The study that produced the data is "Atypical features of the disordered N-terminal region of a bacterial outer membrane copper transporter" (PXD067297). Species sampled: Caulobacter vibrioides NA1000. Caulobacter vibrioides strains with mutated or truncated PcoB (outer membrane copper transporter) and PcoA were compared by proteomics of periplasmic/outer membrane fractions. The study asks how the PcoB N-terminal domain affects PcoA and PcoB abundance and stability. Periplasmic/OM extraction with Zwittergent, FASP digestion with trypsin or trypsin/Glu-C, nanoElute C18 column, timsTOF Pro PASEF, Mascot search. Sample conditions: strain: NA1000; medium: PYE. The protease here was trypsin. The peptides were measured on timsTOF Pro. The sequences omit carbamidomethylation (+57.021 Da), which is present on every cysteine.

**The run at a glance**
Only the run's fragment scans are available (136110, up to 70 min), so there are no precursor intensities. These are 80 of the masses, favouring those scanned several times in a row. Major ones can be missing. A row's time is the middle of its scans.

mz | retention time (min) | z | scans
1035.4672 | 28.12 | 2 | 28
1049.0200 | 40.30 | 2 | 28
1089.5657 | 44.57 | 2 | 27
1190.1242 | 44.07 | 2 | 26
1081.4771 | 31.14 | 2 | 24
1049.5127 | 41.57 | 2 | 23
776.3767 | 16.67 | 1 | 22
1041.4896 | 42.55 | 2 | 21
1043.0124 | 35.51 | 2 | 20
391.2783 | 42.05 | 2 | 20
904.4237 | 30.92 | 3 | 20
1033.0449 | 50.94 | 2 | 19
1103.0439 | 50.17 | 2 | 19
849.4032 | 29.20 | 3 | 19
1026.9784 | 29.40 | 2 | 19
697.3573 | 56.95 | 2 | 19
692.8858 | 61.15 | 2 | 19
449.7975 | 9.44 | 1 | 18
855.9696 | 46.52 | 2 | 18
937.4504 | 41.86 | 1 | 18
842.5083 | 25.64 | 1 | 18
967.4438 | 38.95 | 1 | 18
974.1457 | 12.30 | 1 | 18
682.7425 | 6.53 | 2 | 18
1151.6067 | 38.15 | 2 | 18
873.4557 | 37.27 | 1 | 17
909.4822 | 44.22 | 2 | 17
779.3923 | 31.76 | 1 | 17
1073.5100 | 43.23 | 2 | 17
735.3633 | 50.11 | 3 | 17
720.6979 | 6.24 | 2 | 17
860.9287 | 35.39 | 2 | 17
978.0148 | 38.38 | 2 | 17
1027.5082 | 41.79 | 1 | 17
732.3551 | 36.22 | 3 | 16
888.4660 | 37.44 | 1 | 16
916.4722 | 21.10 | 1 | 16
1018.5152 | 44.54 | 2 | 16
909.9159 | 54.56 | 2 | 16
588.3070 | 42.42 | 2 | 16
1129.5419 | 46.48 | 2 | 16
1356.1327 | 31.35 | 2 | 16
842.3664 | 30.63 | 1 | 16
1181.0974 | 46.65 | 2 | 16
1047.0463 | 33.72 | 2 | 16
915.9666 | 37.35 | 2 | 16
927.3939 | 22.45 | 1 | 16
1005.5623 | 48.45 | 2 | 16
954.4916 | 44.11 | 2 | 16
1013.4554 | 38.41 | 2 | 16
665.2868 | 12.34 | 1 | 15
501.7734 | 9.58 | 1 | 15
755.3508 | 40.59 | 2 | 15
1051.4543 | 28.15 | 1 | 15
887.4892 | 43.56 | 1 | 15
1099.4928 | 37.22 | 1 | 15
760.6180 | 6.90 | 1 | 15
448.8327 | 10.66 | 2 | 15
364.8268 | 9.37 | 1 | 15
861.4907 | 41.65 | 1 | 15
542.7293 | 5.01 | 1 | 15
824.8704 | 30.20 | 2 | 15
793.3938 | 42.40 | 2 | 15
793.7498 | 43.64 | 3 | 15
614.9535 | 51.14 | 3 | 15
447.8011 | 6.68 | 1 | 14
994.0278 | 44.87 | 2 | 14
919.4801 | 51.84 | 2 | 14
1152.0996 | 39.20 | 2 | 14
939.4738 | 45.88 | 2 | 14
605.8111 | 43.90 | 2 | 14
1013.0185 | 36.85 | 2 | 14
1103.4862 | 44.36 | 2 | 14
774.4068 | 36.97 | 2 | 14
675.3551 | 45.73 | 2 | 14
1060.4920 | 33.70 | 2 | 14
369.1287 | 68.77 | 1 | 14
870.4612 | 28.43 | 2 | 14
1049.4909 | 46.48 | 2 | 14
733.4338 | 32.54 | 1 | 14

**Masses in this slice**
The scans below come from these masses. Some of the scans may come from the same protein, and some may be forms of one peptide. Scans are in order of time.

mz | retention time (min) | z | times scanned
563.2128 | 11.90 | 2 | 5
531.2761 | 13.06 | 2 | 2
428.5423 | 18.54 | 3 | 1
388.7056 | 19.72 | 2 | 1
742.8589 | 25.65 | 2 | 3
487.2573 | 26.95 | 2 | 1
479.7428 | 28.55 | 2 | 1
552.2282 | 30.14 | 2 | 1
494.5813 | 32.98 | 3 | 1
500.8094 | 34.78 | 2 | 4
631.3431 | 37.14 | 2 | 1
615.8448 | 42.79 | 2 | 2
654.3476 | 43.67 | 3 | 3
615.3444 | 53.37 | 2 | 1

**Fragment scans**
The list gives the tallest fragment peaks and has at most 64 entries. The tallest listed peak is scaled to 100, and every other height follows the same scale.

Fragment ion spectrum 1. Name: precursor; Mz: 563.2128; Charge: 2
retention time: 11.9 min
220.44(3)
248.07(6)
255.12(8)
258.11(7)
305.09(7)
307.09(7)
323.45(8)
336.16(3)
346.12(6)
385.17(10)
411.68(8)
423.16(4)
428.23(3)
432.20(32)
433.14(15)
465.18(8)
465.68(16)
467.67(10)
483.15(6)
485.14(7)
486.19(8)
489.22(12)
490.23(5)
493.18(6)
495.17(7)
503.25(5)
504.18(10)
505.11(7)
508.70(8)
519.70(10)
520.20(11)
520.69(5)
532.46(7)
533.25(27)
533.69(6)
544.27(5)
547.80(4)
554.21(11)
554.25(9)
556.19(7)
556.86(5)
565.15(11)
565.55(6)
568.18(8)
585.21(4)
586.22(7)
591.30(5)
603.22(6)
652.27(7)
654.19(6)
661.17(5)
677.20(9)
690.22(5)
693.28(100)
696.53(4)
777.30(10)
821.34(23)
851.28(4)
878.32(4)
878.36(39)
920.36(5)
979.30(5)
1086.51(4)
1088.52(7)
Peak identities:
y5: 693.28
y7: 878.36
y3: 432.20
y4: 533.25
y6: 821.34
y8^2 isotope: 520.20
p-H2O^2: 554.21
y8^2: 519.70
b6-NH3: 677.20
b3: 305.09
CGQ internal: 346.12
b2: 248.07
Interpretation: SCGQCTPCR (confident, 99%)
Source protein: NADH-quinone oxidoreductase subunit F (nuoF, A0A0H3C9B9)

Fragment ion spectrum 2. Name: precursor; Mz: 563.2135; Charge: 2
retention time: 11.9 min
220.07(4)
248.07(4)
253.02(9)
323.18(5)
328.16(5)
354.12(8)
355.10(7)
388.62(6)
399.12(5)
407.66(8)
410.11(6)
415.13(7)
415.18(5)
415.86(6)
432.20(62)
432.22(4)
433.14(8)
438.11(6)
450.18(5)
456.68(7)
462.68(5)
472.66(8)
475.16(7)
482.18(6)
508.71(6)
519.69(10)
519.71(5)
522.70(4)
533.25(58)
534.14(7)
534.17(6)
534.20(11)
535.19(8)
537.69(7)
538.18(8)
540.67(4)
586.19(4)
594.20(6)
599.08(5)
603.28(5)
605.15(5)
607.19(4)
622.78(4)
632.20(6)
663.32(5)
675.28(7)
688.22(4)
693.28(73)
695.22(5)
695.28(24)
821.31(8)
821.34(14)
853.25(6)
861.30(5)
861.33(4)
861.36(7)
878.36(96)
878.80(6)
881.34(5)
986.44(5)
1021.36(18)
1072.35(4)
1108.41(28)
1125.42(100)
Same precursor as scan 1 and at about the same time. Recurring here: scan 1's b2, y3, y4, y5, y6, y7 and y8^2.
Peak identities:
p: 1125.42
y7: 878.36
y5: 693.28
y3: 432.20
y4: 533.25
y8-NH3: 1021.36
y6: 821.34
b4: 433.14
b4-H2O: 415.13
y5-H2O: 675.28
y8^2: 519.71
y3-NH3: 415.18
y7-NH3: 861.33
a2: 220.07
b2: 248.07
Interpretation: SCGQCTPCR (confident, 99%)
Source protein: NADH-quinone oxidoreductase subunit F (nuoF, A0A0H3C9B9)

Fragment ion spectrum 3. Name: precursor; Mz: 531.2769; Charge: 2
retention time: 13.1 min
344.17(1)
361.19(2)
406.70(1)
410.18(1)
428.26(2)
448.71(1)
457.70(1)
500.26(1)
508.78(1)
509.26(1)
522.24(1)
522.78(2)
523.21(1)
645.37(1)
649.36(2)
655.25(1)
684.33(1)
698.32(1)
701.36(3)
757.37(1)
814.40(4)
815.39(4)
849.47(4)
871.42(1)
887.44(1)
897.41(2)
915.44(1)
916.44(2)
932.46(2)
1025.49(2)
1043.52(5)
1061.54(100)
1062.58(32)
Peak identities:
p: 1061.54
b8: 814.40
y7: 701.36
b3: 361.19
y7-NH3: 684.33
a9: 887.44
b9: 915.44
b7: 757.37
b3-NH3: 344.17
Interpretation: FGRPNNAGTK (leaning, 80%)
Source protein: NADH-quinone oxidoreductase subunit F (nuoF, A0A0H3C9B9), if the peptide is right

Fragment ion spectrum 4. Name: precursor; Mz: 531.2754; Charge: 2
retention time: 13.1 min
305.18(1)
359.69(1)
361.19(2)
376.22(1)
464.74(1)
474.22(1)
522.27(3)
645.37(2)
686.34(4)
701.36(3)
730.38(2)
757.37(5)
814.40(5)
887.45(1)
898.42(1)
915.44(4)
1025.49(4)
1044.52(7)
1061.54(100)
Peak identities:
p: 1061.54
b8: 814.40
b7: 757.37
b9: 915.44
b6: 686.34
y7: 701.36
p-H2O^2: 522.27
b3: 361.19
a9: 887.45
y4: 376.22
y3: 305.18
b9-NH3: 898.42
Interpretation: FGRPNNAGTK (confident, 99%)
Source protein: NADH-quinone oxidoreductase subunit F (nuoF, A0A0H3C9B9)

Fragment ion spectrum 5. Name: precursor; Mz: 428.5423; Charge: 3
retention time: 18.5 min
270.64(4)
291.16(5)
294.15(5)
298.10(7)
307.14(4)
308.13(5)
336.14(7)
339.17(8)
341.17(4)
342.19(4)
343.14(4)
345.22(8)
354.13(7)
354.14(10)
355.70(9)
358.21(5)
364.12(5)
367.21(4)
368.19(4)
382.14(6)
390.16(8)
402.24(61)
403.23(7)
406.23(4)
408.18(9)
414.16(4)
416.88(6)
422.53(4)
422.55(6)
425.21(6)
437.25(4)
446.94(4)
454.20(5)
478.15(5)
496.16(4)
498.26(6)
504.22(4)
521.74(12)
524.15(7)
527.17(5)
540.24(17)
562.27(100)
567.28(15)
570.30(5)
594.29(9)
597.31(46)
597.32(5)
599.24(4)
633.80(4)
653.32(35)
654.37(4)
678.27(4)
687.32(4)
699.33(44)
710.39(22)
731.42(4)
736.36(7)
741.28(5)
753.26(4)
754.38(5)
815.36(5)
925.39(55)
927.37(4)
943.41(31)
Peak identities:
y5: 562.27
y4: 402.24
y8-H2O: 925.39
y6: 699.33
y8: 943.41
b5-H2O: 567.28
y9^2: 521.74
y3: 345.22
HC internal: 298.10
EDH internal: 382.14
p-H2O^3: 422.53
Interpretation: QLVEDHCGGIR (confident, 99%)
Source protein: NADH-quinone oxidoreductase subunit F (nuoF, A0A0H3C9B9)

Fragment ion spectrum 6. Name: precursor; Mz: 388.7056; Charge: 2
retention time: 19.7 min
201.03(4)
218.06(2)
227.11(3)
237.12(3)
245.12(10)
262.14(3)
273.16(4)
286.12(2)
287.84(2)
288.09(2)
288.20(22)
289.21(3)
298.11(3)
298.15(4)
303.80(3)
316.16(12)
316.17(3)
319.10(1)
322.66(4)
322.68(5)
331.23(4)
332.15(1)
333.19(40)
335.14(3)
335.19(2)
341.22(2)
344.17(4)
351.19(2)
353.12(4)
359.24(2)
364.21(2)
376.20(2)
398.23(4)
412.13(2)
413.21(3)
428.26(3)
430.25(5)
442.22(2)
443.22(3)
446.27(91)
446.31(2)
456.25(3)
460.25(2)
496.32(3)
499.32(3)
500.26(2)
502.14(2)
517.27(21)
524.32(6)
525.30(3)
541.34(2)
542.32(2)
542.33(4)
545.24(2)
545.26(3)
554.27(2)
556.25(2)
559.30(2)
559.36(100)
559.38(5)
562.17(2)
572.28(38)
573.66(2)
Peak identities:
y5: 559.36
y4: 446.27
y3: 333.19
y3-NH3: 316.16
y2-NH3: 245.12
y5-NH3: 542.33
y4-H2O: 428.26
b2: 218.06
y5-H2O: 541.34
y6-H2O^2: 351.19
Interpretation: GCLIASR (leaning, 75%)
Source protein: NADH-quinone oxidoreductase subunit F (nuoF, A0A0H3C9B9), if the peptide is right

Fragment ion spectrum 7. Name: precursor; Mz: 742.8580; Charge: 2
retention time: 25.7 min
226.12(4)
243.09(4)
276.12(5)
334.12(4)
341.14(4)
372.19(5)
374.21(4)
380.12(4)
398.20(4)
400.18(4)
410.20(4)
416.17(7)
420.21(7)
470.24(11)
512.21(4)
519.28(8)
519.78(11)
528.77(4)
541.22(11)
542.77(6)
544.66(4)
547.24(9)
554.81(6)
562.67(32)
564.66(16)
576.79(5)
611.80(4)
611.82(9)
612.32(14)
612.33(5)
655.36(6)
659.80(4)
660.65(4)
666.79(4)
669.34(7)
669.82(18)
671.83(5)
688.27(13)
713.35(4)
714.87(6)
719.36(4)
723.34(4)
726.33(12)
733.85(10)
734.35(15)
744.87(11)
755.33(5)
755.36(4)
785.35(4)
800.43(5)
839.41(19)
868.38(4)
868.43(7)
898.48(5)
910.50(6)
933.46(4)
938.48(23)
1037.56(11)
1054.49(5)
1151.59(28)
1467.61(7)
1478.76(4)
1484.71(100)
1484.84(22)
Peak identities:
p: 1484.71
b10: 1151.59
b8: 938.48
b7: 839.41
p-NH3^2: 734.35
b6: 726.33
b9: 1037.56
b9^2 isotope: 519.78
p-H2O^2: 733.85
b11^2: 611.82
y5: 547.24
b9^2: 519.28
b7^2: 420.21
b12^2: 669.34
y3: 334.12
Interpretation: DGRPHYLVVNADE (confident, 99%)
Source protein: NADH-quinone oxidoreductase subunit F (nuoF, A0A0H3C9B9)

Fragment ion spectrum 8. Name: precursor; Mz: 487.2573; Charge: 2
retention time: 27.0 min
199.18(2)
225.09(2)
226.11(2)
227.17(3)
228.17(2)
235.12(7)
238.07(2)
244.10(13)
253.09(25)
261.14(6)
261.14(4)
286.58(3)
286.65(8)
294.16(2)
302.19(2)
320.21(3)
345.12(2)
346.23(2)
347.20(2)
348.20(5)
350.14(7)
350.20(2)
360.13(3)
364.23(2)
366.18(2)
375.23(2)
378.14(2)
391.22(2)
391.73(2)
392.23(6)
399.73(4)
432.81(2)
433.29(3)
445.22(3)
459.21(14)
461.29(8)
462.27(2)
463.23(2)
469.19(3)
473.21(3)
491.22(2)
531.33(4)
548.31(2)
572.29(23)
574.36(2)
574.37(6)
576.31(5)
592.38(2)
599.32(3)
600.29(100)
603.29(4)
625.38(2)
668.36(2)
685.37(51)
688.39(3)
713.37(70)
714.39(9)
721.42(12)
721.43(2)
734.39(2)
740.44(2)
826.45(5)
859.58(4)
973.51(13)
Peak identities:
b5: 600.29
b6: 713.37
a6: 685.37
b2: 253.09
a5: 572.29
b4^2: 244.10
y6: 721.42
b3: 350.14
PH internal: 235.12
PHL internal: 348.20
b7: 826.45
y2: 261.14
b4-H2O: 469.19
LL internal: 227.17
HLL internal: 364.23
LL-CO internal: 199.18
Interpretation: HDPHLLIE (fairly confident, 95%)
Source protein: NADH-quinone oxidoreductase subunit F (nuoF, A0A0H3C9B9)

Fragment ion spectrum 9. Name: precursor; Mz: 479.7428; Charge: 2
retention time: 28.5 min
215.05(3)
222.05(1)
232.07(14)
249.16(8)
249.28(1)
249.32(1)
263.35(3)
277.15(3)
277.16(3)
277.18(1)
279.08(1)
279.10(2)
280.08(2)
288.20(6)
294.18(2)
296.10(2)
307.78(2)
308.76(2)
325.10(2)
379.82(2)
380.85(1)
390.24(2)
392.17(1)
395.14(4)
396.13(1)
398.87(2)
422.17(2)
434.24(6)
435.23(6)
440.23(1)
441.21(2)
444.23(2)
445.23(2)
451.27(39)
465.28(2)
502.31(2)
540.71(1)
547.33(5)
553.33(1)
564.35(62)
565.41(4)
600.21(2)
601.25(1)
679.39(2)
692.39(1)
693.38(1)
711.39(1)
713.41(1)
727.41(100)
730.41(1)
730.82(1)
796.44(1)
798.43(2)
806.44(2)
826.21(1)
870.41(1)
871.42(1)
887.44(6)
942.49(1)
Peak identities:
y5: 727.41
y4: 564.35
y3: 451.27
b2: 232.07
YI-CO internal: 249.16
y3-NH3: 434.24
y6: 887.44
y2: 288.20
y4-NH3: 547.33
b3: 395.14
YI internal: 277.15
IYI internal: 390.24
y6^2: 444.23
Interpretation: ACYIYIR (confident, 99%)
Source protein: NADH-quinone oxidoreductase subunit F (nuoF, A0A0H3C9B9)

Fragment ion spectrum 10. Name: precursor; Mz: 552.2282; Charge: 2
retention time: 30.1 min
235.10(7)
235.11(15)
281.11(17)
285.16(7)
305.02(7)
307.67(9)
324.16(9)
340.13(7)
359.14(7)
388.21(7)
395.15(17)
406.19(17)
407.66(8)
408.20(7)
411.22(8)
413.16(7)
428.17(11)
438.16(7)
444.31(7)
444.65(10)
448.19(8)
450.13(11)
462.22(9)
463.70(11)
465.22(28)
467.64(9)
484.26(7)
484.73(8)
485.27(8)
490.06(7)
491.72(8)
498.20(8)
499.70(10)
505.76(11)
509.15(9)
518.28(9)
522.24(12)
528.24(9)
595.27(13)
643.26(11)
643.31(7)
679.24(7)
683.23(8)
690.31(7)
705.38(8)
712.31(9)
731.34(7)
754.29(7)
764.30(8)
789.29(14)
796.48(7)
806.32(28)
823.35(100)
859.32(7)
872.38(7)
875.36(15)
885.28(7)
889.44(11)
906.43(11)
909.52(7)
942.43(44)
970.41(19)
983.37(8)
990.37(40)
Peak identities:
b7: 823.35
b4: 465.22
b7-NH3: 806.32
b8: 970.41
y2: 281.11
y7: 875.36
b5: 522.24
b4-NH3: 448.19
NVHG internal: 408.20
b6-H2O: 690.31
Interpretation: NNVHGWDFD (confident, 98%)
Source protein: NADH-quinone oxidoreductase subunit F (nuoF, A0A0H3C9B9)

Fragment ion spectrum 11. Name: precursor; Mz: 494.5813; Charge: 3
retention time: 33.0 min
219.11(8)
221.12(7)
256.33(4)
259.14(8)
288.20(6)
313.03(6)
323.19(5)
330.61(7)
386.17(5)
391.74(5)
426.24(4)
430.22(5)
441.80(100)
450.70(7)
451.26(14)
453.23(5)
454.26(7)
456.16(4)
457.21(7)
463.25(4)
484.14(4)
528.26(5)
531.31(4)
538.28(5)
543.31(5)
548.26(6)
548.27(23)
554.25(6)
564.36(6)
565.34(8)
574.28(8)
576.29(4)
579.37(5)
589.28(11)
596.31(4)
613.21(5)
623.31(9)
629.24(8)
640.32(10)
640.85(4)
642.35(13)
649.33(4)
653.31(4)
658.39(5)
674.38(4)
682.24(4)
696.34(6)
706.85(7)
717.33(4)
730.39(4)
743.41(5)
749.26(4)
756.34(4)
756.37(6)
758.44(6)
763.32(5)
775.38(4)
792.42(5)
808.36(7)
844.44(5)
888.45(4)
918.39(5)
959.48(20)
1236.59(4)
Compared with scan 9, this peptide measures about 523.25 Da heavier. Shared peaks include that scan's y2, y3 and y4. Shifted by that mass: scan 9's b3 to 918.39 (b8 here).
Peak identities:
y8^2: 548.27
y3: 451.26
y10^2: 640.32
b8-H2O^2: 450.70
y2: 288.20
y4: 564.36
b8: 918.39
Interpretation: AMLAHACYIYIR (fairly confident, 90%)
Source protein: NADH-quinone oxidoreductase subunit F (nuoF, A0A0H3C9B9)

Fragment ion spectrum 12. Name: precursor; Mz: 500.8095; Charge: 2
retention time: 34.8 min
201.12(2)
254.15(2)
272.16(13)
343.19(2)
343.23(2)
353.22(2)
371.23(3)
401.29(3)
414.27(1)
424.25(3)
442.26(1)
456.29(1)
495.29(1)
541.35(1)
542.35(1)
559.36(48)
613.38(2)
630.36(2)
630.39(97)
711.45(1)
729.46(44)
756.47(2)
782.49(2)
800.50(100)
Peak identities:
y8: 800.50
y6: 630.39
y5: 559.36
y7: 729.46
b3: 272.16
b5-H2O: 424.25
b4: 371.23
y3: 401.29
AGTI internal: 343.19
y8-H2O: 782.49
a4: 343.23
b3-H2O: 254.15
b4-H2O: 353.22
b2: 201.12
a5: 414.27
y5-H2O: 541.35
y7-H2O: 711.45
b5: 442.26
Interpretation: SIAVAGTILR (confident, 99%)
Source protein: NADH-quinone oxidoreductase subunit F (nuoF, A0A0H3C9B9)

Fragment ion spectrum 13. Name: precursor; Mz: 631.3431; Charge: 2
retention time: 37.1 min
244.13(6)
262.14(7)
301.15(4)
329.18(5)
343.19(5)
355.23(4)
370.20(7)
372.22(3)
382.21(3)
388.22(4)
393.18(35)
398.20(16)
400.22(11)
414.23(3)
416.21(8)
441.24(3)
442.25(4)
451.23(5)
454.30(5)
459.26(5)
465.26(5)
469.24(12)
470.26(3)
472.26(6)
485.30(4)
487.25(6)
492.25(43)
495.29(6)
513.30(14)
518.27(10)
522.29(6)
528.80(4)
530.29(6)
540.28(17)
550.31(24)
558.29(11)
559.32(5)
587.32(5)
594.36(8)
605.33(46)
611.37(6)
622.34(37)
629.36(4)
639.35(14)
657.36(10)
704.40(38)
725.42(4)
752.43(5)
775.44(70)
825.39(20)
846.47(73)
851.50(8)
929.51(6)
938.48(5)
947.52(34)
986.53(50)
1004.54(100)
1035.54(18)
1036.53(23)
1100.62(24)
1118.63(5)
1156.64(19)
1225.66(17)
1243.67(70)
Peak identities:
y10: 1004.54
y8: 846.47
y7: 775.44
y10-H2O: 986.53
y5: 605.33
y4: 492.25
y6: 704.40
p-H2O^2: 622.34
y3: 393.18
y9: 947.52
y11-H2O^2: 550.31
y12-H2O: 1156.64
b7-H2O: 540.28
b5-H2O: 398.20
b8-H2O: 639.35
b6-H2O: 469.24
b7: 558.29
b8: 657.36
b10-H2O: 851.50
b5: 416.21
y2: 262.14
b6: 487.25
y2-H2O: 244.13
y9-H2O: 929.51
a7: 530.29
b9-H2O: 752.43
LGTA internal: 343.19
y9-H2O^2: 465.26
a6: 459.26
y5-H2O: 587.32
y11^2: 559.32
y7^2: 388.22
GTAA internal: 301.15
AAVI internal: 355.23
Interpretation: SGLGTAAVIVMDK (confident, 99%)
Source protein: NADH-quinone oxidoreductase subunit F (nuoF, A0A0H3C9B9)

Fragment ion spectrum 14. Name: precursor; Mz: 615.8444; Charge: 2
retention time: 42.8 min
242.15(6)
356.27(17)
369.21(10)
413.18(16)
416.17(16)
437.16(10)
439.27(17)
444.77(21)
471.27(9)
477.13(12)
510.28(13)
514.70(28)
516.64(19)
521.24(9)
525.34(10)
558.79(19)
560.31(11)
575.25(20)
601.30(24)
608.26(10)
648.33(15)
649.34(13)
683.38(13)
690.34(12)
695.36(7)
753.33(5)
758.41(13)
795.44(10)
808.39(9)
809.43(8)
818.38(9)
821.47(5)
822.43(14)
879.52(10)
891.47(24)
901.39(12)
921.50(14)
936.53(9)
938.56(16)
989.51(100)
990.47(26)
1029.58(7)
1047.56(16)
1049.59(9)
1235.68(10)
Peak identities:
y10: 989.51
y7: 648.33
b9: 879.52
b10: 936.53
Interpretation: LKPPFPAGAGLY (leaning, 75%)
Source protein: NADH-quinone oxidoreductase subunit F (nuoF, A0A0H3C9B9), if the peptide is right

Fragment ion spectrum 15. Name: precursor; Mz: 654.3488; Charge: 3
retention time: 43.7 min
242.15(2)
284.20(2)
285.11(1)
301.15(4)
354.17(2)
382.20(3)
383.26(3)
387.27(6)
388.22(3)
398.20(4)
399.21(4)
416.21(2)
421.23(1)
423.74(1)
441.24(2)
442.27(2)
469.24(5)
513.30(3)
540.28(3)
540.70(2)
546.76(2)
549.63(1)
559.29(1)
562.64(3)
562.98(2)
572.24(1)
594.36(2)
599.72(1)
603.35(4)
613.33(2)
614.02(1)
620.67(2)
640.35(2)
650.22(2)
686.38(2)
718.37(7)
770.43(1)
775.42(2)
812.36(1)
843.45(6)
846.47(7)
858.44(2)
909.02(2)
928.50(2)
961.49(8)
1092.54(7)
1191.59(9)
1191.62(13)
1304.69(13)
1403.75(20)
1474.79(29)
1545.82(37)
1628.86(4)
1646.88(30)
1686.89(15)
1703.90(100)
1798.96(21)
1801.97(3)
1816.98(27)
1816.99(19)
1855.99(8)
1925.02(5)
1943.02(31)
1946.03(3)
Relative to scan 13, the neutral mass is about 699.35 Da heavier. The peaks in common include scan 13's b5. Moved by the same mass: that scan's y2 to 961.49 (y8 here), y3 to 1092.54 (y9 here), y4 to 1191.59 (y10 here), y5 to 1304.69 (y11 here), y6 to 1403.75 (y12 here).
Peak identities:
y16: 1703.90
y14: 1545.82
y15: 1646.88
y13: 1474.79
y17-H2O: 1798.96
y12: 1403.75
y17: 1816.99
y16-NH3: 1686.89
y11: 1304.69
y10: 1191.59
y18-H2O: 1855.99
y8: 961.49
y6: 718.37
y7: 846.47
y9: 1092.54
y16-H2O^2: 843.45
y3: 387.27
b6-H2O: 469.24
y5: 603.35
y15-H2O: 1628.86
b5-H2O: 398.20
AVIV internal: 383.26
a5: 388.22
b7-H2O: 540.28
b13-H2O^2: 613.33
b5: 416.21
AVI internal: 284.20
y9^2: 546.76
y18-H2O^2: 928.50
b9: 770.43
y7^2: 423.74
Interpretation: SGLGTAAVIVMDKDTDLVR (confident, 99%)
Source protein: NADH-quinone oxidoreductase subunit F (nuoF, A0A0H3C9B9)

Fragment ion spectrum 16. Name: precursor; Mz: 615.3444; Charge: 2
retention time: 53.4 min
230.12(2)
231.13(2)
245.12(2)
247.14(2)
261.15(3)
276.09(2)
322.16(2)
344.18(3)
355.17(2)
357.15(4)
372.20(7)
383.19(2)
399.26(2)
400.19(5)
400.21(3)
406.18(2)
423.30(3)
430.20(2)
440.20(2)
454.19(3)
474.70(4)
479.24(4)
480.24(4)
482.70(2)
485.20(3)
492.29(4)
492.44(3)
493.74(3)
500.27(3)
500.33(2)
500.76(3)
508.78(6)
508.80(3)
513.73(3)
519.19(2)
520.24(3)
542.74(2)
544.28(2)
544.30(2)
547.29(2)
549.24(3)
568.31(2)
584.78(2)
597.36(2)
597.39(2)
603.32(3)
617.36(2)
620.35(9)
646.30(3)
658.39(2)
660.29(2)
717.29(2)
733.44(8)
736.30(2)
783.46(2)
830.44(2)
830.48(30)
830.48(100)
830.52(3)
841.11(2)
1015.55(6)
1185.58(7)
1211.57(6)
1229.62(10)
Peak identities:
y7: 830.48
y5: 620.35
y6: 733.44
a4: 372.20
y8^2: 508.78
b4: 400.19
y4: 492.29
b5-H2O: 479.24
y5-NH3: 603.32
y8-NH3^2: 500.27
AWP internal: 355.17
y9^2: 544.30
Interpretation: AAAWPIQGLFR (confident, 99%)
Source protein: NADH-quinone oxidoreductase subunit F (nuoF, A0A0H3C9B9)

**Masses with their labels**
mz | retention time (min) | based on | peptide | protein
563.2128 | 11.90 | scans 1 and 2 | SCGQCTPCR | nuoF
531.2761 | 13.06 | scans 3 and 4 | FGRPNNAGTK | nuoF
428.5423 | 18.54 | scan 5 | QLVEDHCGGIR | nuoF
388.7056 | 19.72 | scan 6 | GCLIASR (uncertain) | nuoF, if the peptide is right
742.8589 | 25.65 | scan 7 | DGRPHYLVVNADE | nuoF
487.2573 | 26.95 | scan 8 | HDPHLLIE | nuoF
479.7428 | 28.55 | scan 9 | ACYIYIR | nuoF
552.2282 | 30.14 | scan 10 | NNVHGWDFD | nuoF
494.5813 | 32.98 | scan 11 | AMLAHACYIYIR | nuoF
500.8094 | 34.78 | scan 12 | SIAVAGTILR | nuoF
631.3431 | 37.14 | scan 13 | SGLGTAAVIVMDK | nuoF
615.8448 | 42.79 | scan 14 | LKPPFPAGAGLY (uncertain) | nuoF, if the peptide is right
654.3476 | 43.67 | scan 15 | SGLGTAAVIVMDKDTDLVR | nuoF
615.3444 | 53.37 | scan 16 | AAAWPIQGLFR | nuoF

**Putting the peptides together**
- Scans 1, 2, 4, 5, 7, 8, 9, 10, 11, 12, 13, 15 and 16: 12 peptides of NADH-quinone oxidoreductase subunit F (nuoF, A0A0H3C9B9). These scans cover residues 78-90, 104-111, 119-130, 156-164, 217-226, 235-244, 268-278, 317-335, 348-356 and 400-410 of its 439 residues. Scans 3, 6 and 14 may belong here too.